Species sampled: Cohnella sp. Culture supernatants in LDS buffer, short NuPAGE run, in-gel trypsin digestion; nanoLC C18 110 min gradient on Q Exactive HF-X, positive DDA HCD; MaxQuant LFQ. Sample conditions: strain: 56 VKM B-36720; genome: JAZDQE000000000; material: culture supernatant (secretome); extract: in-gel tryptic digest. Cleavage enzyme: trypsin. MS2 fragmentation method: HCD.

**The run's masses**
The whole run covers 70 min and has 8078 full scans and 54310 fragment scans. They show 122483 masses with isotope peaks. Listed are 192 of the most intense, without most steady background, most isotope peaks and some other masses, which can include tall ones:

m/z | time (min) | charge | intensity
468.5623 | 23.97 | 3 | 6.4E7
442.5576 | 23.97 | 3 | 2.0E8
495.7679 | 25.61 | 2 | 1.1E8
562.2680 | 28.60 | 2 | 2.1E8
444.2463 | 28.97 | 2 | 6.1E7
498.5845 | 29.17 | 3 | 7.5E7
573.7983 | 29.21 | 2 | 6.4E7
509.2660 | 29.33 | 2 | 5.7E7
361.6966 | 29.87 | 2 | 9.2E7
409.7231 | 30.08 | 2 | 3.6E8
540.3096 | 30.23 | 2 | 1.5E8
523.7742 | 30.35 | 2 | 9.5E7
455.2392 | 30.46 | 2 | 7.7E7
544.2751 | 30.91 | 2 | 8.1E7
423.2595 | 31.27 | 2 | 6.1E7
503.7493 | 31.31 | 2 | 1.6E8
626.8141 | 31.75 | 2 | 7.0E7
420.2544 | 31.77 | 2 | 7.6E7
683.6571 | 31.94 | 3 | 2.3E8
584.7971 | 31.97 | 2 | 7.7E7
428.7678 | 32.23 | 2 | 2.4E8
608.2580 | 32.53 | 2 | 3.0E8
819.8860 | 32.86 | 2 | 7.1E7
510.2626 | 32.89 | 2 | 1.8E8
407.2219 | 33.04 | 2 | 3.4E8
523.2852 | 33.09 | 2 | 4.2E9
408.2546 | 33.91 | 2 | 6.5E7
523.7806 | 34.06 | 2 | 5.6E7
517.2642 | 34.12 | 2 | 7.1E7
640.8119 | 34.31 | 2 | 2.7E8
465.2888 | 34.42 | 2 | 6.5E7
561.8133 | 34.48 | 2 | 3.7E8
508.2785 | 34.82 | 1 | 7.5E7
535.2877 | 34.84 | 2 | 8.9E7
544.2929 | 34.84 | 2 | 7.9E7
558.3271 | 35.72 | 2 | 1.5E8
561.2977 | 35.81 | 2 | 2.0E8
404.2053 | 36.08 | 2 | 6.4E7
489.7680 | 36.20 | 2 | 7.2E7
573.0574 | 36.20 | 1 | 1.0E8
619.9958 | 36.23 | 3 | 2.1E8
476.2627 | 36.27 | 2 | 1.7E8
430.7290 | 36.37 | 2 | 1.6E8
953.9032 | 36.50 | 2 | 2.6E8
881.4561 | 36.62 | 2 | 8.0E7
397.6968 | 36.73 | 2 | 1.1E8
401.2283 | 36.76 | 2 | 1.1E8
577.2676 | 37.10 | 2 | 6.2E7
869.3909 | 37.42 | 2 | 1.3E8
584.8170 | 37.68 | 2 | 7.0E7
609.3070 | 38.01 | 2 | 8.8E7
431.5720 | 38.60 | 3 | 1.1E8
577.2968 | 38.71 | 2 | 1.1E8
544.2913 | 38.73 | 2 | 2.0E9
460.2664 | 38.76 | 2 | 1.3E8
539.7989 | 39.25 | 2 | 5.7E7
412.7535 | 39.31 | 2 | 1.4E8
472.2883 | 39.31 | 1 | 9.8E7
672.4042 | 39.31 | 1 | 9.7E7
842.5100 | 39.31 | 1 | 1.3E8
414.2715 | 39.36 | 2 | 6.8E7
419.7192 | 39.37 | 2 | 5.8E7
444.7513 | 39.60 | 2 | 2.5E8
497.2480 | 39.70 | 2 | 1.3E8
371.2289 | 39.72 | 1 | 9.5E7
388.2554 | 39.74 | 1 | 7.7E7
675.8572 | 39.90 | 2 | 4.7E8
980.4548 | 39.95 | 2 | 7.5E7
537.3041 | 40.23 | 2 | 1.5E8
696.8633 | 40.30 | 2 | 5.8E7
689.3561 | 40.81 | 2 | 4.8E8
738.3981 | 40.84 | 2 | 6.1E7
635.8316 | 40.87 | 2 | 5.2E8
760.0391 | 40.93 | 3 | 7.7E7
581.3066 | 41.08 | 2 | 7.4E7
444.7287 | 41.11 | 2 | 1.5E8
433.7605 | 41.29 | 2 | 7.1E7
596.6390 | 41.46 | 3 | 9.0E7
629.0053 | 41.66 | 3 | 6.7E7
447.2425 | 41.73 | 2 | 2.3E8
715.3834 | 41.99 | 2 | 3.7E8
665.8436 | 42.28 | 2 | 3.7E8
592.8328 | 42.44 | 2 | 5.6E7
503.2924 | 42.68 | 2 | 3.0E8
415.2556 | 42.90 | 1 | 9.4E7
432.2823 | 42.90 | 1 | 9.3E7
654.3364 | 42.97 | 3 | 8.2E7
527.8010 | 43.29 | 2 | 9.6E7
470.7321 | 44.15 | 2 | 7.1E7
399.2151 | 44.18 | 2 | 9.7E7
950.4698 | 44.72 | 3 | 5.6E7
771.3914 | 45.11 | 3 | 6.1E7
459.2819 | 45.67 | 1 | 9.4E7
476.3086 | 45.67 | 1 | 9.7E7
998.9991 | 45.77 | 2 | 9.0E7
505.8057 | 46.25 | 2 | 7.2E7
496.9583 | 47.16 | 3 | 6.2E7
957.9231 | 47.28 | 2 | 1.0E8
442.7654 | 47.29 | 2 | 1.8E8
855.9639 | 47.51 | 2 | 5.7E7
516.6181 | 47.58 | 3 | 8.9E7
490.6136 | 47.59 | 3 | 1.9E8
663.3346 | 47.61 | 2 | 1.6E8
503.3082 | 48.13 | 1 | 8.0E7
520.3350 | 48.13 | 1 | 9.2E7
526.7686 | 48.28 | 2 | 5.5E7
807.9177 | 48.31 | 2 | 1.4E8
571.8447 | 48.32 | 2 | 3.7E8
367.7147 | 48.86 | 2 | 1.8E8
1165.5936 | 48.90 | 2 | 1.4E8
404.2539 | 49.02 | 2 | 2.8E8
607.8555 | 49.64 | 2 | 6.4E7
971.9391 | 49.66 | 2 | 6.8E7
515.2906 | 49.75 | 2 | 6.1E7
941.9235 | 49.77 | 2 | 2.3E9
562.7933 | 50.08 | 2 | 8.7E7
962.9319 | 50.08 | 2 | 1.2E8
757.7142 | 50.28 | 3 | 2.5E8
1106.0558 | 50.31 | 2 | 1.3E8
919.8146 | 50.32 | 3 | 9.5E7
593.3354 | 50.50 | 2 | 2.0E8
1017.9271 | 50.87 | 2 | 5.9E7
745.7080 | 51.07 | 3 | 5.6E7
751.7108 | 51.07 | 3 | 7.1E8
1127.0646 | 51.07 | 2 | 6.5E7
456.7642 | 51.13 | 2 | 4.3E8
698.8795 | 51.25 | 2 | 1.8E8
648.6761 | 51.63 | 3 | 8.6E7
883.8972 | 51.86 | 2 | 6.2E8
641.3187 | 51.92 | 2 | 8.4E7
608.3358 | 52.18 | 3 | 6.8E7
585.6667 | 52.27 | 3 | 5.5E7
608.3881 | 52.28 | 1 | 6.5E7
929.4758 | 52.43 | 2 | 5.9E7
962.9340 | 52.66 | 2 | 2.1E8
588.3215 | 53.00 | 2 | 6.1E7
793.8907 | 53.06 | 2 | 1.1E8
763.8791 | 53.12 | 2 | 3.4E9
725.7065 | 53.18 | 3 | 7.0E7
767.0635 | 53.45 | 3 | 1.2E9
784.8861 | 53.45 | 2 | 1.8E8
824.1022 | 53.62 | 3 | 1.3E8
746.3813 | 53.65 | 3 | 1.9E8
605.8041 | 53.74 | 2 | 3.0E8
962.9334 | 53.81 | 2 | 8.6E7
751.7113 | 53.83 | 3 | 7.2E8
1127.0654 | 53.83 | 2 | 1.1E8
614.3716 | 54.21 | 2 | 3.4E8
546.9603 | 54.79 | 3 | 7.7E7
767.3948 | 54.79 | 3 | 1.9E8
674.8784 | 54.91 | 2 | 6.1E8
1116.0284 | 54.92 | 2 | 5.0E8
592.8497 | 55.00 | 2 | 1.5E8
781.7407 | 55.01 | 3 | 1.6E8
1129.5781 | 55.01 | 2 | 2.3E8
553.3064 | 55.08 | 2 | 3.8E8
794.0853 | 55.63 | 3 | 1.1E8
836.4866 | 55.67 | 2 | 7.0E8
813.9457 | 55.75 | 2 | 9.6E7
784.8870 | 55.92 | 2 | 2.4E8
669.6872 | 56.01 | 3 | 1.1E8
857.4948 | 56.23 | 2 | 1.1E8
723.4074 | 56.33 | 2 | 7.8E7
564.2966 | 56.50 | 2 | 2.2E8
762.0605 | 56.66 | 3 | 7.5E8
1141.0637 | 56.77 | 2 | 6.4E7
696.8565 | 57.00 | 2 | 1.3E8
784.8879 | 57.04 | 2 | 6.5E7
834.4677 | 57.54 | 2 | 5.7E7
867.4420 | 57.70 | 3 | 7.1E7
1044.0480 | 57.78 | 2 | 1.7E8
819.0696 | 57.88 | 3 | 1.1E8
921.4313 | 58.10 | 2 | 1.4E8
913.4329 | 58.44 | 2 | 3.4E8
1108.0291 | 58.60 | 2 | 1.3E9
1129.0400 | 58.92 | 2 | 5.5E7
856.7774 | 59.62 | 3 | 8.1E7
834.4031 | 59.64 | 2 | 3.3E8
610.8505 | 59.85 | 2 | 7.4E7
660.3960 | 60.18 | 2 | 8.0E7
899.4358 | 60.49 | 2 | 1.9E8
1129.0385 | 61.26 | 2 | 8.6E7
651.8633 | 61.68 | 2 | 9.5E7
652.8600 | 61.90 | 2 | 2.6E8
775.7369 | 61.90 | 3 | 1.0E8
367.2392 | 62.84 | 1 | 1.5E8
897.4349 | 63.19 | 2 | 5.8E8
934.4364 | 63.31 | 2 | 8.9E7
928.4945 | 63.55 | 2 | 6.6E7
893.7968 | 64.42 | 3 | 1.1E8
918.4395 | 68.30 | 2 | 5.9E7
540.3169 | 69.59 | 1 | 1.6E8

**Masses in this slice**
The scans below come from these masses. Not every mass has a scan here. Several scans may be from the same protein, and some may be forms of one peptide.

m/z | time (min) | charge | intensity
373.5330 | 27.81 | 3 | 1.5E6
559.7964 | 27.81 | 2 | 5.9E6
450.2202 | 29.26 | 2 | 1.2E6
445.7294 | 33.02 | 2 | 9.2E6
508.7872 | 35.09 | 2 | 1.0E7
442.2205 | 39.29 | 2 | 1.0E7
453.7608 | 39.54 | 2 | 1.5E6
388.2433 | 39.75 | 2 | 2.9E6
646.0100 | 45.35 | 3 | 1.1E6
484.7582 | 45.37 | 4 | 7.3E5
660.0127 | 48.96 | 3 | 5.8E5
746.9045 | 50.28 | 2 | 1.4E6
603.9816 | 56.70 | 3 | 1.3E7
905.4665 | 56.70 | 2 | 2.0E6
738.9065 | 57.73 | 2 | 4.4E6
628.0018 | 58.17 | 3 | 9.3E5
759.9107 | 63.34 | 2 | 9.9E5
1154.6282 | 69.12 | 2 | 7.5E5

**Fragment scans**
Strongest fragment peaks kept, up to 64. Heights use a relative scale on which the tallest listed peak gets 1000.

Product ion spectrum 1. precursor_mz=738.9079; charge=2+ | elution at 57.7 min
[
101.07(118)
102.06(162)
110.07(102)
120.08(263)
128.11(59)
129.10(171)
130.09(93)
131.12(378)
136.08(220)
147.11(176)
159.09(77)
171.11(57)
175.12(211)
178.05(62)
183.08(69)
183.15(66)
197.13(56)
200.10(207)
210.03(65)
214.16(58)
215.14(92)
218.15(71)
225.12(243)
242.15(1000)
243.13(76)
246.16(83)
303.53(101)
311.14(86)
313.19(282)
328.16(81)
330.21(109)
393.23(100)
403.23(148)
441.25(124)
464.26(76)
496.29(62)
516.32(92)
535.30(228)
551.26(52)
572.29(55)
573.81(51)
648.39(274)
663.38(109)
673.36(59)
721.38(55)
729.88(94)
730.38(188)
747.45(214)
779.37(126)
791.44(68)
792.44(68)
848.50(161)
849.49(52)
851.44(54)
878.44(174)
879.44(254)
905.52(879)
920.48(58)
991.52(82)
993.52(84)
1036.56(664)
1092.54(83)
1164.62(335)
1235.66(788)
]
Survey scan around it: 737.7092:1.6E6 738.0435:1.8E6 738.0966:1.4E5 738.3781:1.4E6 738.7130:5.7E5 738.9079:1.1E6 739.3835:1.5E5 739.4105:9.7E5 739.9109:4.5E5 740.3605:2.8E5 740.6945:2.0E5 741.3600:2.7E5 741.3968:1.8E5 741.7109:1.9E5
Leading candidate: LQAQMGTVIAAFAR
How sure: 0.99
Source protein: Citrate synthase (citZ, A0ABT6TCM1, Cohnella hashimotonis)
Fragment ions:
[
101.07(118) [immonium Q]
102.06(162) [unknown]
110.07(102) [unknown]
120.08(263) [immonium F]
128.11(59) [unknown]
129.10(171) [unknown]
130.09(93) [unknown]
131.12(378) [unknown]
136.08(220) [unknown]
147.11(176) [unknown]
159.09(77) [unknown]
171.11(57) [unknown]
175.12(211) [y1+]
178.05(62) [unknown]
183.08(69) [unknown]
183.15(66) [unknown]
197.13(56) [unknown]
200.10(207) [QA internal]
210.03(65) [unknown]
214.16(58) [a2+]
215.14(92) [unknown]
218.15(71) [unknown]
225.12(243) [b2-NH3+]
242.15(1000) [b2+]
243.13(76) [unknown]
246.16(83) [y2+]
303.53(101) [unknown]
311.14(86) [unknown]
313.19(282) [b3+]
328.16(81) [QAQ internal]
330.21(109) [unknown]
393.23(100) [y3+]
403.23(148) [unknown]
441.25(124) [b4+]
464.26(76) [y4+]
496.29(62) [unknown]
516.32(92) [unknown]
535.30(228) [y5+]
551.26(52) [unknown]
572.29(55) [b5+]
573.81(51) [y11-H2O++]
648.39(274) [y6+]
663.38(109) [unknown]
673.36(59) [y13-H2O++]
721.38(55) [unknown]
729.88(94) [unknown]
730.38(188) [unknown]
747.45(214) [y7+]
779.37(126) [unknown]
791.44(68) [unknown]
792.44(68) [unknown]
848.50(161) [y8+]
849.49(52) [unknown]
851.44(54) [unknown]
878.44(174) [unknown]
879.44(254) [unknown]
905.52(879) [y9+]
920.48(58) [unknown]
991.52(82) [unknown]
993.52(84) [unknown]
1036.56(664) [y10+]
1092.54(83) [unknown]
1164.62(335) [y11+]
1235.66(788) [y12+]
]
Probable co-eluting peptide: LGEHNIDVLEGNEQFINAAK (3+), giving y1+ 147.11, b2+ 171.11, y2+ 218.15, y4+ 403.23, y5+ 516.32, b5+ 551.26, y6+ 663.38, b7+ 779.37, y7+ 791.44, b8+ 878.44, y8+ 920.48, b9+ 991.52

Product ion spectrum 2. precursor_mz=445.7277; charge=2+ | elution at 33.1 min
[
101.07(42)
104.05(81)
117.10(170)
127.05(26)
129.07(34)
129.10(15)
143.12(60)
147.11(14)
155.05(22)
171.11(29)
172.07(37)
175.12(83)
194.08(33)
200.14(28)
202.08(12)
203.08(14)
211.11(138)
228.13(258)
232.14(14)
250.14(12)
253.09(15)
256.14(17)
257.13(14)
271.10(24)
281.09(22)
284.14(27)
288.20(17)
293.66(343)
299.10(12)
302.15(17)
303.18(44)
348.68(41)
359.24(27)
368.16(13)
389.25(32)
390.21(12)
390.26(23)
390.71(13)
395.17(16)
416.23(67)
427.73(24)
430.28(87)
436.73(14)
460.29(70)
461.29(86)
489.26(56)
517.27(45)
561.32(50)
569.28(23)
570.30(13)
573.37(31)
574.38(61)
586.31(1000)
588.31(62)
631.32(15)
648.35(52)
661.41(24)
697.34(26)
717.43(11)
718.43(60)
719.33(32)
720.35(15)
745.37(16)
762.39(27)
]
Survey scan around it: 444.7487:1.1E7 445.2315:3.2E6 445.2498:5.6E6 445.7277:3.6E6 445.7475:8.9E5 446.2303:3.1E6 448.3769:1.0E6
Leading candidate: GANSMAALR
How sure: 0.90
Source protein: Citrate synthase (citZ, A0ABT6TCM1, Cohnella hashimotonis)
Fragment ions:
[
101.07(42) [a2+]
104.05(81) [immonium M]
117.10(170) [unknown]
127.05(26) [unknown]
129.07(34) [b2+]
129.10(15) [unknown]
143.12(60) [unknown]
147.11(14) [unknown]
155.05(22) [unknown]
171.11(29) [unknown]
172.07(37) [unknown]
175.12(83) [y1+]
194.08(33) [unknown]
200.14(28) [unknown]
202.08(12) [unknown]
203.08(14) [unknown]
211.11(138) [unknown]
228.13(258) [unknown]
232.14(14) [unknown]
250.14(12) [unknown]
253.09(15) [unknown]
256.14(17) [unknown]
257.13(14) [unknown]
271.10(24) [unknown]
281.09(22) [unknown]
284.14(27) [unknown]
288.20(17) [y2+]
293.66(343) [unknown]
299.10(12) [unknown]
302.15(17) [unknown]
303.18(44) [unknown]
348.68(41) [unknown]
359.24(27) [y3+]
368.16(13) [unknown]
389.25(32) [unknown]
390.21(12) [unknown]
390.26(23) [unknown]
390.71(13) [unknown]
395.17(16) [unknown]
416.23(67) [unknown]
427.73(24) [unknown]
430.28(87) [y4+]
436.73(14) [unknown]
460.29(70) [unknown]
461.29(86) [unknown]
489.26(56) [unknown]
517.27(45) [unknown]
561.32(50) [y5+]
569.28(23) [unknown]
570.30(13) [unknown]
573.37(31) [unknown]
574.38(61) [unknown]
586.31(1000) [unknown]
588.31(62) [unknown]
631.32(15) [y6-NH3+]
648.35(52) [y6+]
661.41(24) [unknown]
697.34(26) [unknown]
717.43(11) [unknown]
718.43(60) [unknown]
719.33(32) [unknown]
720.35(15) [unknown]
745.37(16) [y7-NH3+]
762.39(27) [y7+]
]

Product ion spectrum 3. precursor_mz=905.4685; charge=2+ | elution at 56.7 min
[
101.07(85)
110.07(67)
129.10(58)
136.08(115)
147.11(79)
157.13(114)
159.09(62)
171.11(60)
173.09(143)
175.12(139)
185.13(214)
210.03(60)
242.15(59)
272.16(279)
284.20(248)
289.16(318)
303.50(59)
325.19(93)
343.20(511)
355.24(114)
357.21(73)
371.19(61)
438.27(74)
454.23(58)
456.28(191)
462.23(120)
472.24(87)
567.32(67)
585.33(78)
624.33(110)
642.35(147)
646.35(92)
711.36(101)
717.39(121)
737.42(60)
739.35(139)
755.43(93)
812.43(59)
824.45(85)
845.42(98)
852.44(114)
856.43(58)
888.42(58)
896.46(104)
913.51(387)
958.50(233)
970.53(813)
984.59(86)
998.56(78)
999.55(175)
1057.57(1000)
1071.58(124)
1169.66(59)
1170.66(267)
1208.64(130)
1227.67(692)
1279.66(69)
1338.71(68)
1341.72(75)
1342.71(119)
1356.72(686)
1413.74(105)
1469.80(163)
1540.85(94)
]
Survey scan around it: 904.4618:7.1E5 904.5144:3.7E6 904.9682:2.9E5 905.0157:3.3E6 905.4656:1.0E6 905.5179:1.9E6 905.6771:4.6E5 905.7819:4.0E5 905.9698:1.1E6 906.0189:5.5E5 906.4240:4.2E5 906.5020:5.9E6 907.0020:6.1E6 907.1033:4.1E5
Leading candidate: no reliable match

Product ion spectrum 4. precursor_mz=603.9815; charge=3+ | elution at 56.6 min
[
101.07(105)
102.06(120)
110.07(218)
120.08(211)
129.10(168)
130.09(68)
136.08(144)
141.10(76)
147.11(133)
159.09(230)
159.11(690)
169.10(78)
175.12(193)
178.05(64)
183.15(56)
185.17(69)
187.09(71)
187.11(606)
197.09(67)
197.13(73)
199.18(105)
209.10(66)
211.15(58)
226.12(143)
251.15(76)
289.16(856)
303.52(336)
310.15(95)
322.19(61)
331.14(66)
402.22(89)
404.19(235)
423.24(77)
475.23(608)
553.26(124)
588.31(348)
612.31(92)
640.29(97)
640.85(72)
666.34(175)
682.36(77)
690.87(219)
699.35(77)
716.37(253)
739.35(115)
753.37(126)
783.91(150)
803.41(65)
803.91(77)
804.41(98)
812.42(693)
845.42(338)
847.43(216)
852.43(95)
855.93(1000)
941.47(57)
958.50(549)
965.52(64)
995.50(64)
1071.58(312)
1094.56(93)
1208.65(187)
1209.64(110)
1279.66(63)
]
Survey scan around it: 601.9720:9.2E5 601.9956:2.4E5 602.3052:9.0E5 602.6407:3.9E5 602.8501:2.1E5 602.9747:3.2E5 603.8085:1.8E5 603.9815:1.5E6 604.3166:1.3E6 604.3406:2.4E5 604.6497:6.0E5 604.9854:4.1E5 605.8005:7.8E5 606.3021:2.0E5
Leading candidate: none found

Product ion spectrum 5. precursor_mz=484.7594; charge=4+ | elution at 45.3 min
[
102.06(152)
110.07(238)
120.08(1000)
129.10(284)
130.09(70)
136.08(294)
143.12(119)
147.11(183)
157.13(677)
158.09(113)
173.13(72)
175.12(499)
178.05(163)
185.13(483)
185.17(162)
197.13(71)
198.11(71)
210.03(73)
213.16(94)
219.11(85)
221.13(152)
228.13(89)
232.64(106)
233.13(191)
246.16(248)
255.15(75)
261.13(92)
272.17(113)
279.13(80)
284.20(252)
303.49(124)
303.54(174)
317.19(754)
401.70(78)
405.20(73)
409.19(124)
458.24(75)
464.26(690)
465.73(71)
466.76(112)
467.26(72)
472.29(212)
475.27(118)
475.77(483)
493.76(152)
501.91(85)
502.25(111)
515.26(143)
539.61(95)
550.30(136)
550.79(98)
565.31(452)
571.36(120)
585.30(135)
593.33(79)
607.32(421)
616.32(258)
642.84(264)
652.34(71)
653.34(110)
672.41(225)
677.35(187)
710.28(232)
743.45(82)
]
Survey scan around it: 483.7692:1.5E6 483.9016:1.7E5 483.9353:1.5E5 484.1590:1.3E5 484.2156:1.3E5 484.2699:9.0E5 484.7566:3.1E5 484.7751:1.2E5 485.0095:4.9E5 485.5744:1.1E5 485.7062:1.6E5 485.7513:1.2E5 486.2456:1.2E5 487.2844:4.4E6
Leading candidate: ALVLHADHELNASTFAAR
How sure: 0.99
Source protein: Citrate synthase (citZ, A0ABT6TCM1, Cohnella hashimotonis)
Fragment ions:
[
102.06(152) [immonium E]
110.07(238) [immonium H]
120.08(1000) [immonium F]
129.10(284) [unknown]
130.09(70) [unknown]
136.08(294) [unknown]
143.12(119) [unknown]
147.11(183) [unknown]
157.13(677) [a2+]
158.09(113) [y1-NH3+]
173.13(72) [unknown]
175.12(499) [y1+]
178.05(163) [unknown]
185.13(483) [b2+]
185.17(162) [LV-CO internal]
197.13(71) [unknown]
198.11(71) [unknown]
210.03(73) [unknown]
213.16(94) [LV internal]
219.11(85) [FA internal]
221.13(152) [unknown]
228.13(89) [LN internal]
232.64(106) [y4++]
233.13(191) [unknown]
246.16(248) [y2+]
255.15(75) [unknown]
261.13(92) [unknown]
272.17(113) [unknown]
279.13(80) [unknown]
284.20(252) [b3+]
303.49(124) [unknown]
303.54(174) [unknown]
317.19(754) [y3+]
401.70(78) [unknown]
405.20(73) [unknown]
409.19(124) [unknown]
458.24(75) [unknown]
464.26(690) [y4+]
465.73(71) [unknown]
466.76(112) [unknown]
467.26(72) [unknown]
472.29(212) [unknown]
475.27(118) [unknown]
475.77(483) [unknown]
493.76(152) [b9++]
501.91(85) [unknown]
502.25(111) [unknown]
515.26(143) [unknown]
539.61(95) [unknown]
550.30(136) [b10++]
550.79(98) [unknown]
565.31(452) [y5+]
571.36(120) [unknown]
585.30(135) [unknown]
593.33(79) [unknown]
607.32(421) [b11++]
616.32(258) [unknown]
642.84(264) [b12++]
652.34(71) [y6+]
653.34(110) [unknown]
672.41(225) [unknown]
677.35(187) [b13-H2O++]
710.28(232) [unknown]
743.45(82) [unknown]
]

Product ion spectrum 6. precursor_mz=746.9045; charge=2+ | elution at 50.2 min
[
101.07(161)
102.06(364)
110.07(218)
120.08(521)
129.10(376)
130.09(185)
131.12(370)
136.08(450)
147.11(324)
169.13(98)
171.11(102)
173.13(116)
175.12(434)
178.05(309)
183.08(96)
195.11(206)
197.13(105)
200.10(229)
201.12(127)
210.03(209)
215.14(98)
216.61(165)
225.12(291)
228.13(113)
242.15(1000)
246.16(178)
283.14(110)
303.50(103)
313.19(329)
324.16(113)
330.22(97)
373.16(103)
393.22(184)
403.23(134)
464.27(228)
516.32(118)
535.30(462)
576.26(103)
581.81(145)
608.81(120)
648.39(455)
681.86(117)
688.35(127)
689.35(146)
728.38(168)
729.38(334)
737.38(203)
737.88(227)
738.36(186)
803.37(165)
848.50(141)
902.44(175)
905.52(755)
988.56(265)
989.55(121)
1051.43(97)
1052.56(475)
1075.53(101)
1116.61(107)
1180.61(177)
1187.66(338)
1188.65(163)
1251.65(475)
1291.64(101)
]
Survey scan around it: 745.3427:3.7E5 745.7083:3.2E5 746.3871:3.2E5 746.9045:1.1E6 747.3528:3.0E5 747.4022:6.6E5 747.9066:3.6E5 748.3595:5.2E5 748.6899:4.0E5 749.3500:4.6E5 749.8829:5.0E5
Compared with scan 1, the neutral mass is about 15.99 Da heavier. Shared peaks include that scan's y1+, y2+, y3+, y4+, y5+, y6+, y8+ and y9+. Moved by the same mass: that scan's y10+ to 1052.56, y11+ to 1180.61, y12+ to 1251.65.
Leading candidate: LQAQM[Oxidation]GTVIAAFAR
How sure: 0.99
Source protein: Citrate synthase (citZ, A0ABT6TCM1, Cohnella hashimotonis)
Fragment ions:
[
101.07(161) [immonium Q]
102.06(364) [unknown]
110.07(218) [unknown]
120.08(521) [immonium F]
129.10(376) [unknown]
130.09(185) [unknown]
131.12(370) [unknown]
136.08(450) [unknown]
147.11(324) [unknown]
169.13(98) [unknown]
171.11(102) [unknown]
173.13(116) [TV-CO internal]
175.12(434) [y1+]
178.05(309) [unknown]
183.08(96) [unknown]
195.11(206) [unknown]
197.13(105) [unknown]
200.10(229) [QA internal]
201.12(127) [TV internal]
210.03(209) [unknown]
215.14(98) [unknown]
216.61(165) [unknown]
225.12(291) [b2-NH3+]
228.13(113) [unknown]
242.15(1000) [b2+]
246.16(178) [y2+]
283.14(110) [unknown]
303.50(103) [unknown]
313.19(329) [b3+]
324.16(113) [unknown]
330.22(97) [unknown]
373.16(103) [unknown]
393.22(184) [y3+]
403.23(134) [unknown]
464.27(228) [y4+]
516.32(118) [unknown]
535.30(462) [y5+]
576.26(103) [unknown]
581.81(145) [y11-H2O++]
608.81(120) [unknown]
648.39(455) [y6+]
681.86(117) [y13-NH3++]
688.35(127) [unknown]
689.35(146) [unknown]
728.38(168) [unknown]
729.38(334) [unknown]
737.38(203) [unknown]
737.88(227) [unknown]
738.36(186) [unknown]
803.37(165) [unknown]
848.50(141) [y8+]
902.44(175) [unknown]
905.52(755) [y9+]
988.56(265) [y10-CH4SO+]
989.55(121) [unknown]
1051.43(97) [unknown]
1052.56(475) [y10+]
1075.53(101) [unknown]
1116.61(107) [y11-CH4SO+]
1180.61(177) [y11+]
1187.66(338) [y12-CH4SO+]
1188.65(163) [unknown]
1251.65(475) [y12+]
1291.64(101) [unknown]
]

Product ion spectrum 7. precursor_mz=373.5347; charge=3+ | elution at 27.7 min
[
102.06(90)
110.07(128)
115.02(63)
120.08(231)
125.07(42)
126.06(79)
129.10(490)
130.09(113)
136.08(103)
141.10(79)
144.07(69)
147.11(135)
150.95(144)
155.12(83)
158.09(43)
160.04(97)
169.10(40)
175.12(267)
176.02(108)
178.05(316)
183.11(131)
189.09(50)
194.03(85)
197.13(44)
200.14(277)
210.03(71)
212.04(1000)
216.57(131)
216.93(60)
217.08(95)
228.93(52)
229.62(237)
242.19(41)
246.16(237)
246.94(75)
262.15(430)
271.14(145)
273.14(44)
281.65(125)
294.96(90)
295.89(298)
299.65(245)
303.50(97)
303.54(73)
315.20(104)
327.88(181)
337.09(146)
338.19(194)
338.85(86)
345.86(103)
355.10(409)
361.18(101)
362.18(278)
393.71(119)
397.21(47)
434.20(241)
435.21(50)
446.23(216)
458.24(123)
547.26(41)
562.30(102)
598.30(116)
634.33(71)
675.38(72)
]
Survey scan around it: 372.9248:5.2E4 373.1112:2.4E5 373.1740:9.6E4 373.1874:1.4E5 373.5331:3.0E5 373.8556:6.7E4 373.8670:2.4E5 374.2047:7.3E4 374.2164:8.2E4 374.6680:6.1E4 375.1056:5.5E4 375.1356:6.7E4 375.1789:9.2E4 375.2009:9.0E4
Leading candidate: NLSELKGDSR
How sure: 0.98
Source protein: Citrate synthase (citZ, A0ABT6TCM1, Cohnella hashimotonis)
Fragment ions:
[
102.06(90) [immonium E]
110.07(128) [unknown]
115.02(63) [unknown]
120.08(231) [unknown]
125.07(42) [unknown]
126.06(79) [unknown]
129.10(490) [unknown]
130.09(113) [unknown]
136.08(103) [unknown]
141.10(79) [unknown]
144.07(69) [unknown]
147.11(135) [unknown]
150.95(144) [unknown]
155.12(83) [unknown]
158.09(43) [y1-NH3+]
160.04(97) [unknown]
169.10(40) [unknown]
175.12(267) [y1+]
176.02(108) [unknown]
178.05(316) [unknown]
183.11(131) [unknown]
189.09(50) [unknown]
194.03(85) [unknown]
197.13(44) [unknown]
200.14(277) [a2+]
210.03(71) [unknown]
212.04(1000) [unknown]
216.57(131) [unknown]
216.93(60) [unknown]
217.08(95) [unknown]
228.93(52) [unknown]
229.62(237) [unknown]
242.19(41) [unknown]
246.16(237) [unknown]
246.94(75) [unknown]
262.15(430) [y2+]
271.14(145) [unknown]
273.14(44) [y5-NH3++]
281.65(125) [y5++]
294.96(90) [unknown]
295.89(298) [unknown]
299.65(245) [unknown]
303.50(97) [unknown]
303.54(73) [unknown]
315.20(104) [unknown]
327.88(181) [unknown]
337.09(146) [unknown]
338.19(194) [y6++]
338.85(86) [unknown]
345.86(103) [unknown]
355.10(409) [unknown]
361.18(101) [unknown]
362.18(278) [unknown]
393.71(119) [y7-H2O++]
397.21(47) [unknown]
434.20(241) [y4+]
435.21(50) [unknown]
446.23(216) [y8++]
458.24(123) [unknown]
547.26(41) [unknown]
562.30(102) [y5+]
598.30(116) [unknown]
634.33(71) [unknown]
675.38(72) [y6+]
]

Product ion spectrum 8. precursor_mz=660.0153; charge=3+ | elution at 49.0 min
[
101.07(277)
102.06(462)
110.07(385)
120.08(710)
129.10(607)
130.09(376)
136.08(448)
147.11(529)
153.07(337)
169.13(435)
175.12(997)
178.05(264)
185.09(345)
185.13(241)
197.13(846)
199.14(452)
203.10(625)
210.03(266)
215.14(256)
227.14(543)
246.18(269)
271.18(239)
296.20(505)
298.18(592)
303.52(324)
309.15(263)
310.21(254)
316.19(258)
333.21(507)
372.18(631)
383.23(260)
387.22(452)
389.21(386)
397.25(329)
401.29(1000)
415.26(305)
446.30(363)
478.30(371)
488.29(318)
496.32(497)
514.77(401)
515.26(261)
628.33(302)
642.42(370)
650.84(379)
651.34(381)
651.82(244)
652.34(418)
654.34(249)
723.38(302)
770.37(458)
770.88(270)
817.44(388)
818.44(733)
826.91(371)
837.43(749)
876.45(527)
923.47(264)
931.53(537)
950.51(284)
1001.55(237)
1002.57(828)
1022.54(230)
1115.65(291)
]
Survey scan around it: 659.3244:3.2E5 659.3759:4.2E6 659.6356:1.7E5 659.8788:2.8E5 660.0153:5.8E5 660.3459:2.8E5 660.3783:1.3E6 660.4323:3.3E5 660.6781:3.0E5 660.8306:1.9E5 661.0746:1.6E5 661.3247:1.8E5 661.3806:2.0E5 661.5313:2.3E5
Leading candidate: [Acetyl]-ALVLHADHELNASTFAAR
How sure: 0.30
Source protein: Citrate synthase (citZ, A0ABT6TCM1, Cohnella hashimotonis), if the peptide is right
Fragment ions:
[
101.07(277) [unknown]
102.06(462) [immonium E]
110.07(385) [immonium H]
120.08(710) [immonium F]
129.10(607) [unknown]
130.09(376) [unknown]
136.08(448) [unknown]
147.11(529) [unknown]
153.07(337) [unknown]
169.13(435) [unknown]
175.12(997) [y1+]
178.05(264) [unknown]
185.09(345) [unknown]
185.13(241) [unknown]
197.13(846) [unknown]
199.14(452) [a2+]
203.10(625) [unknown]
210.03(266) [unknown]
215.14(256) [unknown]
227.14(543) [b2+]
246.18(269) [unknown]
271.18(239) [unknown]
296.20(505) [unknown]
298.18(592) [unknown]
303.52(324) [unknown]
309.15(263) [unknown]
310.21(254) [unknown]
316.19(258) [unknown]
333.21(507) [unknown]
372.18(631) [unknown]
383.23(260) [unknown]
387.22(452) [unknown]
389.21(386) [unknown]
397.25(329) [unknown]
401.29(1000) [unknown]
415.26(305) [unknown]
446.30(363) [unknown]
478.30(371) [unknown]
488.29(318) [unknown]
496.32(497) [unknown]
514.77(401) [b9++]
515.26(261) [unknown]
628.33(302) [b11++]
642.42(370) [unknown]
650.84(379) [unknown]
651.34(381) [unknown]
651.82(244) [unknown]
652.34(418) [y6+]
654.34(249) [parent-NH3+++]
723.38(302) [y7+]
770.37(458) [y14++]
770.88(270) [unknown]
817.44(388) [unknown]
818.44(733) [unknown]
826.91(371) [y15++]
837.43(749) [y8+]
876.45(527) [y16++]
923.47(264) [unknown]
931.53(537) [unknown]
950.51(284) [y9+]
1001.55(237) [unknown]
1002.57(828) [unknown]
1022.54(230) [unknown]
1115.65(291) [unknown]
]

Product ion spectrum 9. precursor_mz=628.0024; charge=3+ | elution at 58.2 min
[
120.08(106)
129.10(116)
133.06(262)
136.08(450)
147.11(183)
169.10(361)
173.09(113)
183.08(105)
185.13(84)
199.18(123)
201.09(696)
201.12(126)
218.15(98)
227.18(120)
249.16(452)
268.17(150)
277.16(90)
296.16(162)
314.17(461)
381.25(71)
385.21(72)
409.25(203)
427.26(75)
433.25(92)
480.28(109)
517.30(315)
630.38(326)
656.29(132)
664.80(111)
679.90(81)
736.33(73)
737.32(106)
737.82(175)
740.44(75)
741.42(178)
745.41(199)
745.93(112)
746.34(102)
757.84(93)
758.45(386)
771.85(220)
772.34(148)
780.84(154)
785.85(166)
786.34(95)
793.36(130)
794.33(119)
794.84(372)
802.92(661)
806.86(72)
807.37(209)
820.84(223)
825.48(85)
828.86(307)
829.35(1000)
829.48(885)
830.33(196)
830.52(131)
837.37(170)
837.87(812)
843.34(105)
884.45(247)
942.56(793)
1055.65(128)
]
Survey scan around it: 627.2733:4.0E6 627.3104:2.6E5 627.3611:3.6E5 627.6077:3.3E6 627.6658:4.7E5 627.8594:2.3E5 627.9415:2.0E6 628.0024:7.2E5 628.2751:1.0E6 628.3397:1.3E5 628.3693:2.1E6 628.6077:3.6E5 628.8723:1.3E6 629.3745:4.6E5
Leading candidate: LYDMSVRIEELVTGQK as its M+1 isotope
How sure: 0.70
Source protein: Citrate synthase (citZ, A0ABT6TCM1, Cohnella hashimotonis), if the peptide is right
Fragment ions:
[
120.08(106) [unknown]
129.10(116) [y1-H2O+]
133.06(262) [unknown]
136.08(450) [immonium Y]
147.11(183) [y1+]
169.10(361) [unknown]
173.09(113) [unknown]
183.08(105) [unknown]
185.13(84) [unknown]
199.18(123) [unknown]
201.09(696) [unknown]
201.12(126) [unknown]
218.15(98) [unknown]
227.18(120) [unknown]
249.16(452) [a2+]
268.17(150) [unknown]
277.16(90) [b2+]
296.16(162) [unknown]
314.17(461) [unknown]
381.25(71) [unknown]
385.21(72) [unknown]
409.25(203) [unknown]
427.26(75) [unknown]
433.25(92) [y4+]
480.28(109) [unknown]
517.30(315) [unknown]
630.38(326) [unknown]
656.29(132) [unknown]
664.80(111) [unknown]
679.90(81) [unknown]
736.33(73) [unknown]
737.32(106) [unknown]
737.82(175) [unknown]
740.44(75) [unknown]
741.42(178) [unknown]
745.41(199) [y13++]
745.93(112) [unknown]
746.34(102) [unknown]
757.84(93) [unknown]
758.45(386) [unknown]
771.85(220) [unknown]
772.34(148) [unknown]
780.84(154) [unknown]
785.85(166) [unknown]
786.34(95) [unknown]
793.36(130) [unknown]
794.33(119) [unknown]
794.84(372) [unknown]
802.92(661) [y14++]
806.86(72) [unknown]
807.37(209) [unknown]
820.84(223) [unknown]
825.48(85) [unknown]
828.86(307) [unknown]
829.35(1000) [unknown]
829.48(885) [unknown]
830.33(196) [unknown]
830.52(131) [unknown]
837.37(170) [unknown]
837.87(812) [unknown]
843.34(105) [unknown]
884.45(247) [y15++]
942.56(793) [unknown]
1055.65(128) [unknown]
]

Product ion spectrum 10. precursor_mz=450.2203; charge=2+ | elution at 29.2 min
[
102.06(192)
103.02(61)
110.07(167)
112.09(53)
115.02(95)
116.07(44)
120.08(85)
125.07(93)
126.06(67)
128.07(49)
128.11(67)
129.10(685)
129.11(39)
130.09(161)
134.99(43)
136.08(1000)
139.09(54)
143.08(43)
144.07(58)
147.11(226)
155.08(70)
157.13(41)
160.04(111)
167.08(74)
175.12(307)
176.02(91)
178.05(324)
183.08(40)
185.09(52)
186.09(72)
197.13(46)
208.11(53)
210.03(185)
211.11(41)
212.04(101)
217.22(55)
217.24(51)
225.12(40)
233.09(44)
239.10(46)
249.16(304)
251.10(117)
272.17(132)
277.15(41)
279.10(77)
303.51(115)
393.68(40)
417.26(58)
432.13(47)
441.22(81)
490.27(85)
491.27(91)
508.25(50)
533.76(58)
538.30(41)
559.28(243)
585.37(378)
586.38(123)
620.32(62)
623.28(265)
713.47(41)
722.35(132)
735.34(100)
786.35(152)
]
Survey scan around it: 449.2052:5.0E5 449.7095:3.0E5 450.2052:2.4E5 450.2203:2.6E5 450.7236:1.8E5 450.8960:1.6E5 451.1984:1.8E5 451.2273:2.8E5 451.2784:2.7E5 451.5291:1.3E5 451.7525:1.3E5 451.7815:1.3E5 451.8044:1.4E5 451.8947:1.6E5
Leading candidate: LYDM[Oxidation]SVR
How sure: 0.95
Source protein: Citrate synthase (citZ, A0ABT6TCM1, Cohnella hashimotonis)
Fragment ions:
[
102.06(192) [unknown]
103.02(61) [unknown]
110.07(167) [unknown]
112.09(53) [immonium R-NH3]
115.02(95) [unknown]
116.07(44) [unknown]
120.08(85) [unknown]
125.07(93) [unknown]
126.06(67) [unknown]
128.07(49) [unknown]
128.11(67) [unknown]
129.10(685) [unknown]
129.11(39) [immonium R]
130.09(161) [unknown]
134.99(43) [unknown]
136.08(1000) [immonium Y]
139.09(54) [unknown]
143.08(43) [unknown]
144.07(58) [unknown]
147.11(226) [unknown]
155.08(70) [unknown]
157.13(41) [unknown]
160.04(111) [unknown]
167.08(74) [unknown]
175.12(307) [y1+]
176.02(91) [unknown]
178.05(324) [unknown]
183.08(40) [unknown]
185.09(52) [unknown]
186.09(72) [unknown]
197.13(46) [unknown]
208.11(53) [unknown]
210.03(185) [unknown]
211.11(41) [unknown]
212.04(101) [unknown]
217.22(55) [unknown]
217.24(51) [unknown]
225.12(40) [unknown]
233.09(44) [unknown]
239.10(46) [unknown]
249.16(304) [a2+]
251.10(117) [unknown]
272.17(132) [unknown]
277.15(41) [b2+]
279.10(77) [unknown]
303.51(115) [unknown]
393.68(40) [y6++]
417.26(58) [unknown]
432.13(47) [unknown]
441.22(81) [parent-H2O++]
490.27(85) [unknown]
491.27(91) [unknown]
508.25(50) [y4+]
533.76(58) [unknown]
538.30(41) [unknown]
559.28(243) [y5-CH4SO+]
585.37(378) [unknown]
586.38(123) [unknown]
620.32(62) [unknown]
623.28(265) [y5+]
713.47(41) [unknown]
722.35(132) [y6-CH4SO+]
735.34(100) [unknown]
786.35(152) [y6+]
]

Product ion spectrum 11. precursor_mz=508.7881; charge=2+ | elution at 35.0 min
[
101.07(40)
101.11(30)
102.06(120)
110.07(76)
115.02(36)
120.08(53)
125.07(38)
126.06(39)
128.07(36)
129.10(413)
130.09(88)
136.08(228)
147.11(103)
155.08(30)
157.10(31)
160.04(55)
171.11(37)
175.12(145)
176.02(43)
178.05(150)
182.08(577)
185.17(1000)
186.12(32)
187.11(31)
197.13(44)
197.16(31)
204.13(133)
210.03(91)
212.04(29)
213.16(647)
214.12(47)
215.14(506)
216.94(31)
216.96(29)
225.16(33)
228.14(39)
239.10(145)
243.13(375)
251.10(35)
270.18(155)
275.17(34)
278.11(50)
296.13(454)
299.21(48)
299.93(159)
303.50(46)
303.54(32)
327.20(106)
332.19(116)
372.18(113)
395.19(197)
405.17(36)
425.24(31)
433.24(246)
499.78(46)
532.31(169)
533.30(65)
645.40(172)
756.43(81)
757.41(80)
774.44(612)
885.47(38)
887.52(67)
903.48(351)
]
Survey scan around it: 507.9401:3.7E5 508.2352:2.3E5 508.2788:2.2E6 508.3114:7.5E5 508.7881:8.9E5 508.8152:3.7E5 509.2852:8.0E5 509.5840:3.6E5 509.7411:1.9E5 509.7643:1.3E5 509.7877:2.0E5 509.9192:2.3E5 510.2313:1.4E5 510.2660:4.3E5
Leading candidate: IEELVTGQK
How sure: 0.99
Source protein: Citrate synthase (citZ, A0ABT6TCM1, Cohnella hashimotonis)
Fragment ions:
[
101.07(40) [immonium Q]
101.11(30) [immonium K]
102.06(120) [immonium E]
110.07(76) [unknown]
115.02(36) [unknown]
120.08(53) [unknown]
125.07(38) [unknown]
126.06(39) [unknown]
128.07(36) [unknown]
129.10(413) [y1-H2O+]
130.09(88) [y1-NH3+]
136.08(228) [unknown]
147.11(103) [y1+]
155.08(30) [unknown]
157.10(31) [unknown]
160.04(55) [unknown]
171.11(37) [unknown]
175.12(145) [unknown]
176.02(43) [unknown]
178.05(150) [unknown]
182.08(577) [unknown]
185.17(1000) [unknown]
186.12(32) [unknown]
187.11(31) [unknown]
197.13(44) [unknown]
197.16(31) [unknown]
204.13(133) [unknown]
210.03(91) [unknown]
212.04(29) [unknown]
213.16(647) [unknown]
214.12(47) [unknown]
215.14(506) [a2+]
216.94(31) [unknown]
216.96(29) [unknown]
225.16(33) [unknown]
228.14(39) [unknown]
239.10(145) [unknown]
243.13(375) [b2+]
251.10(35) [unknown]
270.18(155) [unknown]
275.17(34) [y2+]
278.11(50) [unknown]
296.13(454) [unknown]
299.21(48) [unknown]
299.93(159) [unknown]
303.50(46) [unknown]
303.54(32) [unknown]
327.20(106) [unknown]
332.19(116) [y3+]
372.18(113) [b3+]
395.19(197) [unknown]
405.17(36) [unknown]
425.24(31) [unknown]
433.24(246) [y4+]
499.78(46) [parent-H2O++]
532.31(169) [y5+]
533.30(65) [unknown]
645.40(172) [y6+]
756.43(81) [y7-H2O+]
757.41(80) [y7-NH3+]
774.44(612) [y7+]
885.47(38) [y8-H2O+]
887.52(67) [unknown]
903.48(351) [y8+]
]

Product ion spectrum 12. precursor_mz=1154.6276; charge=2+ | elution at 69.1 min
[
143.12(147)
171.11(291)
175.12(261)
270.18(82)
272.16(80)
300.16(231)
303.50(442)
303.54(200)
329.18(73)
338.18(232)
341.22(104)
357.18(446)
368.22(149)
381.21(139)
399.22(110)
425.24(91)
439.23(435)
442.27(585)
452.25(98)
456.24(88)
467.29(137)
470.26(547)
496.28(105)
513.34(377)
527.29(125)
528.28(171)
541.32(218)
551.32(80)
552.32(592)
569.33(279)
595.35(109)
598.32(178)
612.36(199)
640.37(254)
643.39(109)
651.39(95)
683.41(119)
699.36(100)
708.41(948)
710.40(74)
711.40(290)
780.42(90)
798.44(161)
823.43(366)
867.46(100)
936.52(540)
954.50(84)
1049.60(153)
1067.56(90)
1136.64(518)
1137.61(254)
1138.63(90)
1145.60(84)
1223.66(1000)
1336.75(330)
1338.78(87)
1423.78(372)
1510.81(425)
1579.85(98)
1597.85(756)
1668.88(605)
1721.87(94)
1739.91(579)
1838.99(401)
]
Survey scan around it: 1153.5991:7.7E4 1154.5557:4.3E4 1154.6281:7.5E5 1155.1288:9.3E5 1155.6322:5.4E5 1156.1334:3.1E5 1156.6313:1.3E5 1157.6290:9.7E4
Leading candidate: GLEGIVAASSSISSIIDGVLTYR
How sure: 0.99
Source protein: Citrate synthase (citZ, A0ABT6TCM1, Cohnella hashimotonis)
Fragment ions:
[
143.12(147) [a2+]
171.11(291) [b2+]
175.12(261) [y1+]
270.18(82) [GIV internal]
272.16(80) [a3+]
300.16(231) [b3+]
303.50(442) [unknown]
303.54(200) [unknown]
329.18(73) [a4+]
338.18(232) [y2+]
341.22(104) [GIVA internal]
357.18(446) [b4+]
368.22(149) [unknown]
381.21(139) [unknown]
399.22(110) [EGIV internal]
425.24(91) [unknown]
439.23(435) [y3+]
442.27(585) [a5+]
452.25(98) [b5-H2O+]
456.24(88) [unknown]
467.29(137) [unknown]
470.26(547) [b5+]
496.28(105) [unknown]
513.34(377) [unknown]
527.29(125) [unknown]
528.28(171) [unknown]
541.32(218) [unknown]
551.32(80) [b6-H2O+]
552.32(592) [y4+]
569.33(279) [b6+]
595.35(109) [unknown]
598.32(178) [unknown]
612.36(199) [unknown]
640.37(254) [b7+]
643.39(109) [unknown]
651.39(95) [y5+]
683.41(119) [a8+]
699.36(100) [unknown]
708.41(948) [y6+]
710.40(74) [unknown]
711.40(290) [b8+]
780.42(90) [b9-H2O+]
798.44(161) [b9+]
823.43(366) [y7+]
867.46(100) [b10-H2O+]
936.52(540) [y8+]
954.50(84) [b11-H2O+]
1049.60(153) [y9+]
1067.56(90) [b12-H2O+]
1136.64(518) [y10+]
1137.61(254) [unknown]
1138.63(90) [unknown]
1145.60(84) [unknown]
1223.66(1000) [y11+]
1336.75(330) [y12+]
1338.78(87) [unknown]
1423.78(372) [y13+]
1510.81(425) [y14+]
1579.85(98) [y15-H2O+]
1597.85(756) [y15+]
1668.88(605) [y16+]
1721.87(94) [unknown]
1739.91(579) [y17+]
1838.99(401) [y18+]
]

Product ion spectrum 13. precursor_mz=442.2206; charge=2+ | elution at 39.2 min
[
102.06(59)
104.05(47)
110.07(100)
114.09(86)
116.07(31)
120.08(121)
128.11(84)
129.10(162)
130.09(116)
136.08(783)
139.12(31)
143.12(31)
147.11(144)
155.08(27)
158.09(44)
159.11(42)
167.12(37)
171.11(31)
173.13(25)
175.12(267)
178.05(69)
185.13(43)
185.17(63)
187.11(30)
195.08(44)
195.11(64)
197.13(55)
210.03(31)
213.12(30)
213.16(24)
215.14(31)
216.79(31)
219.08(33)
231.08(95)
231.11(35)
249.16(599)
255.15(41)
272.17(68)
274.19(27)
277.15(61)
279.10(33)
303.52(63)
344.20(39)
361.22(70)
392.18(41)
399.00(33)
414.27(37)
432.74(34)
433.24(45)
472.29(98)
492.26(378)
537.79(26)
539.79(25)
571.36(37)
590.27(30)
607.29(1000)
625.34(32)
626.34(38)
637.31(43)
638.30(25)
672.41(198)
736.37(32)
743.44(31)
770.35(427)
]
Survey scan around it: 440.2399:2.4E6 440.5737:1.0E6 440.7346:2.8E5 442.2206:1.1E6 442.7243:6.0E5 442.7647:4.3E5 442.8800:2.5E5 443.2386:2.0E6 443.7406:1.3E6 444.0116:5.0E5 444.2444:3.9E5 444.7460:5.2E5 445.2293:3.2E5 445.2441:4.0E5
Against scan 10, the neutral mass is about 16.00 Da lighter. Shared peaks include scan 10's b2+ and y1+. Moved by the same mass: that scan's y4+ to 492.26, y5+ to 607.29, y6+ to 770.35.
Leading candidate: LYDMSVR
How sure: 0.99
Source protein: Citrate synthase (citZ, A0ABT6TCM1, Cohnella hashimotonis)
Fragment ions:
[
102.06(59) [unknown]
104.05(47) [immonium M]
110.07(100) [unknown]
114.09(86) [unknown]
116.07(31) [unknown]
120.08(121) [unknown]
128.11(84) [unknown]
129.10(162) [unknown]
130.09(116) [unknown]
136.08(783) [immonium Y]
139.12(31) [unknown]
143.12(31) [unknown]
147.11(144) [unknown]
155.08(27) [unknown]
158.09(44) [y1-NH3+]
159.11(42) [SV-CO internal]
167.12(37) [unknown]
171.11(31) [unknown]
173.13(25) [unknown]
175.12(267) [y1+]
178.05(69) [unknown]
185.13(43) [unknown]
185.17(63) [unknown]
187.11(30) [SV internal]
195.08(44) [unknown]
195.11(64) [unknown]
197.13(55) [unknown]
210.03(31) [unknown]
213.12(30) [unknown]
213.16(24) [unknown]
215.14(31) [unknown]
216.79(31) [unknown]
219.08(33) [MS internal]
231.08(95) [unknown]
231.11(35) [unknown]
249.16(599) [a2+]
255.15(41) [unknown]
272.17(68) [unknown]
274.19(27) [y2+]
277.15(61) [b2+]
279.10(33) [YD internal]
303.52(63) [unknown]
344.20(39) [y3-NH3+]
361.22(70) [y3+]
392.18(41) [b3+]
399.00(33) [unknown]
414.27(37) [unknown]
432.74(34) [unknown]
433.24(45) [unknown]
472.29(98) [unknown]
492.26(378) [y4+]
537.79(26) [unknown]
539.79(25) [unknown]
571.36(37) [unknown]
590.27(30) [y5-NH3+]
607.29(1000) [y5+]
625.34(32) [unknown]
626.34(38) [unknown]
637.31(43) [unknown]
638.30(25) [unknown]
672.41(198) [unknown]
736.37(32) [unknown]
743.44(31) [unknown]
770.35(427) [y6+]
]

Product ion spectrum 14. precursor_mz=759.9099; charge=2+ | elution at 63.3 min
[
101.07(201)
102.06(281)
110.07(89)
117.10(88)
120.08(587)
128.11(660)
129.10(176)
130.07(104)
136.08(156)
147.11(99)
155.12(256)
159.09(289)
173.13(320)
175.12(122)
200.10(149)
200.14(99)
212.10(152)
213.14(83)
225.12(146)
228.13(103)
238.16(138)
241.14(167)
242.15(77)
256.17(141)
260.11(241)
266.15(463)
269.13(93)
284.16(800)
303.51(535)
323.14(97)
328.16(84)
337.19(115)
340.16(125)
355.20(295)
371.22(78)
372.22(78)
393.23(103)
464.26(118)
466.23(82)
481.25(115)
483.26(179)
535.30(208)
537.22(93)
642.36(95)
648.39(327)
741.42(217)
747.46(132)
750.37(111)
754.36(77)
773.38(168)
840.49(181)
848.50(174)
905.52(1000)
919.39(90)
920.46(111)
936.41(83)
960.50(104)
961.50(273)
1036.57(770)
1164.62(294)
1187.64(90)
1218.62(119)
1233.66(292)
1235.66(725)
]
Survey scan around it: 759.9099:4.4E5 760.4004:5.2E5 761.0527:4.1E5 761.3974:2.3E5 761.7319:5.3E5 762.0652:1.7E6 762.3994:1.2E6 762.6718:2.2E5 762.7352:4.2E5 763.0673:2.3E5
Compared with scan 1, this peptide measures about 42.00 Da heavier. Shared peaks include scan 1's y5+, y6+, y7+, y8+, y9+, y10+, y11+ and y12+. Shifted by that mass: that scan's b2+ to 284.16, b3+ to 355.20, b4+ to 483.26.
Leading candidate: [Acetyl]-LQAQMGTVIAAFAR
How sure: 0.65
Source protein: Citrate synthase (citZ, A0ABT6TCM1, Cohnella hashimotonis), if the peptide is right
Fragment ions:
[
101.07(201) [immonium Q]
102.06(281) [unknown]
110.07(89) [unknown]
117.10(88) [unknown]
120.08(587) [immonium F]
128.11(660) [a1+]
129.10(176) [unknown]
130.07(104) [unknown]
136.08(156) [unknown]
147.11(99) [unknown]
155.12(256) [unknown]
159.09(289) [unknown]
173.13(320) [unknown]
175.12(122) [y1+]
200.10(149) [QA internal]
200.14(99) [unknown]
212.10(152) [unknown]
213.14(83) [unknown]
225.12(146) [unknown]
228.13(103) [unknown]
238.16(138) [unknown]
241.14(167) [unknown]
242.15(77) [unknown]
256.17(141) [a2+]
260.11(241) [QM internal]
266.15(463) [b2-H2O+]
269.13(93) [unknown]
284.16(800) [b2+]
303.51(535) [unknown]
323.14(97) [unknown]
328.16(84) [QAQ internal]
337.19(115) [b3-H2O+]
340.16(125) [unknown]
355.20(295) [b3+]
371.22(78) [unknown]
372.22(78) [unknown]
393.23(103) [y3+]
464.26(118) [y4+]
466.23(82) [b4-NH3+]
481.25(115) [unknown]
483.26(179) [b4+]
535.30(208) [y5+]
537.22(93) [unknown]
642.36(95) [unknown]
648.39(327) [y6+]
741.42(217) [unknown]
747.46(132) [y7+]
750.37(111) [unknown]
754.36(77) [b7-H2O+]
773.38(168) [unknown]
840.49(181) [unknown]
848.50(174) [y8+]
905.52(1000) [y9+]
919.39(90) [unknown]
920.46(111) [unknown]
936.41(83) [unknown]
960.50(104) [unknown]
961.50(273) [unknown]
1036.57(770) [y10+]
1164.62(294) [y11+]
1187.64(90) [unknown]
1218.62(119) [y12-NH3+]
1233.66(292) [unknown]
1235.66(725) [y12+]
]

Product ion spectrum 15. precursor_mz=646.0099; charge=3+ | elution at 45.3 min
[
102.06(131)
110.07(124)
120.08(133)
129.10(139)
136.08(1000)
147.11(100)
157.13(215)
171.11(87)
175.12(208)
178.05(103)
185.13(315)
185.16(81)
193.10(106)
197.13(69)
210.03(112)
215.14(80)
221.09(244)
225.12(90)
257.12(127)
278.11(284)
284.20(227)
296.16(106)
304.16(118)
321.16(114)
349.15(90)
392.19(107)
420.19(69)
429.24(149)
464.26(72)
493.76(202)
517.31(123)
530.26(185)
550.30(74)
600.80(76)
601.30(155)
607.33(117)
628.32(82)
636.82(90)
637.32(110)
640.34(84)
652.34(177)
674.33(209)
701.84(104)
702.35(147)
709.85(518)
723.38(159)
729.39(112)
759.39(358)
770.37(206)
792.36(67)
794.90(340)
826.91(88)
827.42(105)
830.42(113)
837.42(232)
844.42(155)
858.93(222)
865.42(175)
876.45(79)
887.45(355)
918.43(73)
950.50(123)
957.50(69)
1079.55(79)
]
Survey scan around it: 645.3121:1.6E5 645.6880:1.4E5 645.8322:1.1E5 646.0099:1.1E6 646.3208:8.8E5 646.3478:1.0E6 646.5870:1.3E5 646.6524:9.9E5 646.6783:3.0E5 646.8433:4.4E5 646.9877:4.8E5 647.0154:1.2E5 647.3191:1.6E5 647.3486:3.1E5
The same neutral mass as scan 5, in a different charge state and at about the same time. Shared peaks include scan 5's b2+, b3+, b9++, b10++, b11++, y1+, y4+ and y6+.
Leading candidate: ALVLHADHELNASTFAAR
How sure: 0.99
Source protein: Citrate synthase (citZ, A0ABT6TCM1, Cohnella hashimotonis)
Fragment ions:
[
102.06(131) [immonium E]
110.07(124) [immonium H]
120.08(133) [immonium F]
129.10(139) [unknown]
136.08(1000) [unknown]
147.11(100) [unknown]
157.13(215) [a2+]
171.11(87) [unknown]
175.12(208) [y1+]
178.05(103) [unknown]
185.13(315) [b2+]
185.16(81) [unknown]
193.10(106) [unknown]
197.13(69) [unknown]
210.03(112) [unknown]
215.14(80) [unknown]
221.09(244) [unknown]
225.12(90) [unknown]
257.12(127) [unknown]
278.11(284) [unknown]
284.20(227) [b3+]
296.16(106) [unknown]
304.16(118) [unknown]
321.16(114) [unknown]
349.15(90) [unknown]
392.19(107) [unknown]
420.19(69) [unknown]
429.24(149) [b8++]
464.26(72) [y4+]
493.76(202) [b9++]
517.31(123) [unknown]
530.26(185) [unknown]
550.30(74) [b10++]
600.80(76) [unknown]
601.30(155) [unknown]
607.33(117) [b11++]
628.32(82) [unknown]
636.82(90) [unknown]
637.32(110) [unknown]
640.34(84) [parent-NH3+++]
652.34(177) [y6+]
674.33(209) [unknown]
701.84(104) [y13++]
702.35(147) [unknown]
709.85(518) [unknown]
723.38(159) [y7+]
729.39(112) [unknown]
759.39(358) [unknown]
770.37(206) [y14++]
792.36(67) [unknown]
794.90(340) [unknown]
826.91(88) [y15++]
827.42(105) [unknown]
830.42(113) [unknown]
837.42(232) [y8+]
844.42(155) [unknown]
858.93(222) [unknown]
865.42(175) [unknown]
876.45(79) [y16++]
887.45(355) [unknown]
918.43(73) [unknown]
950.50(123) [y9+]
957.50(69) [unknown]
1079.55(79) [y10+]
]

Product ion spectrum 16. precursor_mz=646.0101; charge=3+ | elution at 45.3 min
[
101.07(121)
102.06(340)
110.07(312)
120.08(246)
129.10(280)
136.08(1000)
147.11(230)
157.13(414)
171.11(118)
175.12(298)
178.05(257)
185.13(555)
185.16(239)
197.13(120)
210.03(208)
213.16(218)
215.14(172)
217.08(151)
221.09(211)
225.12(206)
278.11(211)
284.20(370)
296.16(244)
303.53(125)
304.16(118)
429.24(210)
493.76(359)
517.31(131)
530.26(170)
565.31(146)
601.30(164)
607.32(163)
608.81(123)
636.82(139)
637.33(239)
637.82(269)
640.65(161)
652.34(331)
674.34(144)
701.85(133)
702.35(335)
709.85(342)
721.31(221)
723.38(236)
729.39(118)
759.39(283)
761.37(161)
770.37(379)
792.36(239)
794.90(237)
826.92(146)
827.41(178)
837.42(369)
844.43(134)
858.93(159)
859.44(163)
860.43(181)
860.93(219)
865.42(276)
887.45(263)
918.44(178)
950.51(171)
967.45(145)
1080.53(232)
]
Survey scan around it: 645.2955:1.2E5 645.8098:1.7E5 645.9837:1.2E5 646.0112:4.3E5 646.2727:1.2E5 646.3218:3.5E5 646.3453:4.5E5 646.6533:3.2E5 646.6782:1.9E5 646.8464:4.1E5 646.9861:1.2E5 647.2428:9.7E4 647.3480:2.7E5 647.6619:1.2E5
The same neutral mass as scan 5, in a different charge state and at about the same time. The peaks in common include that scan's b2+, b3+, b9++, b11++, y1+, y5+ and y6+.
Leading candidate: ALVLHADHELNASTFAAR
How sure: 0.99
Source protein: Citrate synthase (citZ, A0ABT6TCM1, Cohnella hashimotonis)
Fragment ions:
[
101.07(121) [unknown]
102.06(340) [immonium E]
110.07(312) [immonium H]
120.08(246) [immonium F]
129.10(280) [unknown]
136.08(1000) [unknown]
147.11(230) [unknown]
157.13(414) [a2+]
171.11(118) [unknown]
175.12(298) [y1+]
178.05(257) [unknown]
185.13(555) [b2+]
185.16(239) [unknown]
197.13(120) [unknown]
210.03(208) [unknown]
213.16(218) [unknown]
215.14(172) [unknown]
217.08(151) [unknown]
221.09(211) [unknown]
225.12(206) [unknown]
278.11(211) [unknown]
284.20(370) [b3+]
296.16(244) [unknown]
303.53(125) [unknown]
304.16(118) [unknown]
429.24(210) [b8++]
493.76(359) [b9++]
517.31(131) [unknown]
530.26(170) [unknown]
565.31(146) [y5+]
601.30(164) [unknown]
607.32(163) [b11++]
608.81(123) [y11++]
636.82(139) [unknown]
637.33(239) [unknown]
637.82(269) [unknown]
640.65(161) [unknown]
652.34(331) [y6+]
674.34(144) [unknown]
701.85(133) [y13++]
702.35(335) [unknown]
709.85(342) [unknown]
721.31(221) [unknown]
723.38(236) [y7+]
729.39(118) [unknown]
759.39(283) [unknown]
761.37(161) [y14-H2O++]
770.37(379) [y14++]
792.36(239) [unknown]
794.90(237) [unknown]
826.92(146) [y15++]
827.41(178) [unknown]
837.42(369) [y8+]
844.43(134) [unknown]
858.93(159) [unknown]
859.44(163) [unknown]
860.43(181) [unknown]
860.93(219) [unknown]
865.42(276) [unknown]
887.45(263) [unknown]
918.44(178) [unknown]
950.51(171) [y9+]
967.45(145) [unknown]
1080.53(232) [unknown]
]

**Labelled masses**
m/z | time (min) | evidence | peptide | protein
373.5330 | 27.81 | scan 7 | NLSELKGDSR | citZ
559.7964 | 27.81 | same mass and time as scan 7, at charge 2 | NLSELKGDSR | citZ
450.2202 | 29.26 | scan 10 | LYDM[Oxidation]SVR | citZ
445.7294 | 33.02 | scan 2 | GANSMAALR | citZ
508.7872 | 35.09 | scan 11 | IEELVTGQK | citZ
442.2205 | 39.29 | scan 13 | LYDMSVR | citZ
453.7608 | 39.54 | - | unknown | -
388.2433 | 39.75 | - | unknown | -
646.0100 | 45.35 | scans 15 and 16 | ALVLHADHELNASTFAAR | citZ
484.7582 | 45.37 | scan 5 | ALVLHADHELNASTFAAR | citZ
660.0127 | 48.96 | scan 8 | [Acetyl]-ALVLHADHELNASTFAAR (only a guess) | citZ, if the peptide is right
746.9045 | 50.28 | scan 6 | LQAQM[Oxidation]GTVIAAFAR | citZ
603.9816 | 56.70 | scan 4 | unknown | -
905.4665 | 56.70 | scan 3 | unknown | -
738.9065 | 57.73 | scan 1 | LQAQMGTVIAAFAR | citZ
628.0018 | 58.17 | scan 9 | LYDMSVRIEELVTGQK as its M+1 isotope (uncertain) | citZ, if the peptide is right
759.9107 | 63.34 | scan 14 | [Acetyl]-LQAQMGTVIAAFAR (uncertain) | citZ, if the peptide is right
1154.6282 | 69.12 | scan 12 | GLEGIVAASSSISSIIDGVLTYR | citZ

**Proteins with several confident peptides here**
- Scans 1, 2, 5, 6, 7, 10, 11, 12, 13, 15 and 16: 7 peptides of Citrate synthase (citZ, A0ABT6TCM1, Cohnella hashimotonis). These scans cover residues 6-28, 86-94, 122-135, 175-192 and 275-300 of its 370 residues. Scans 8, 9 and 14 may belong here too.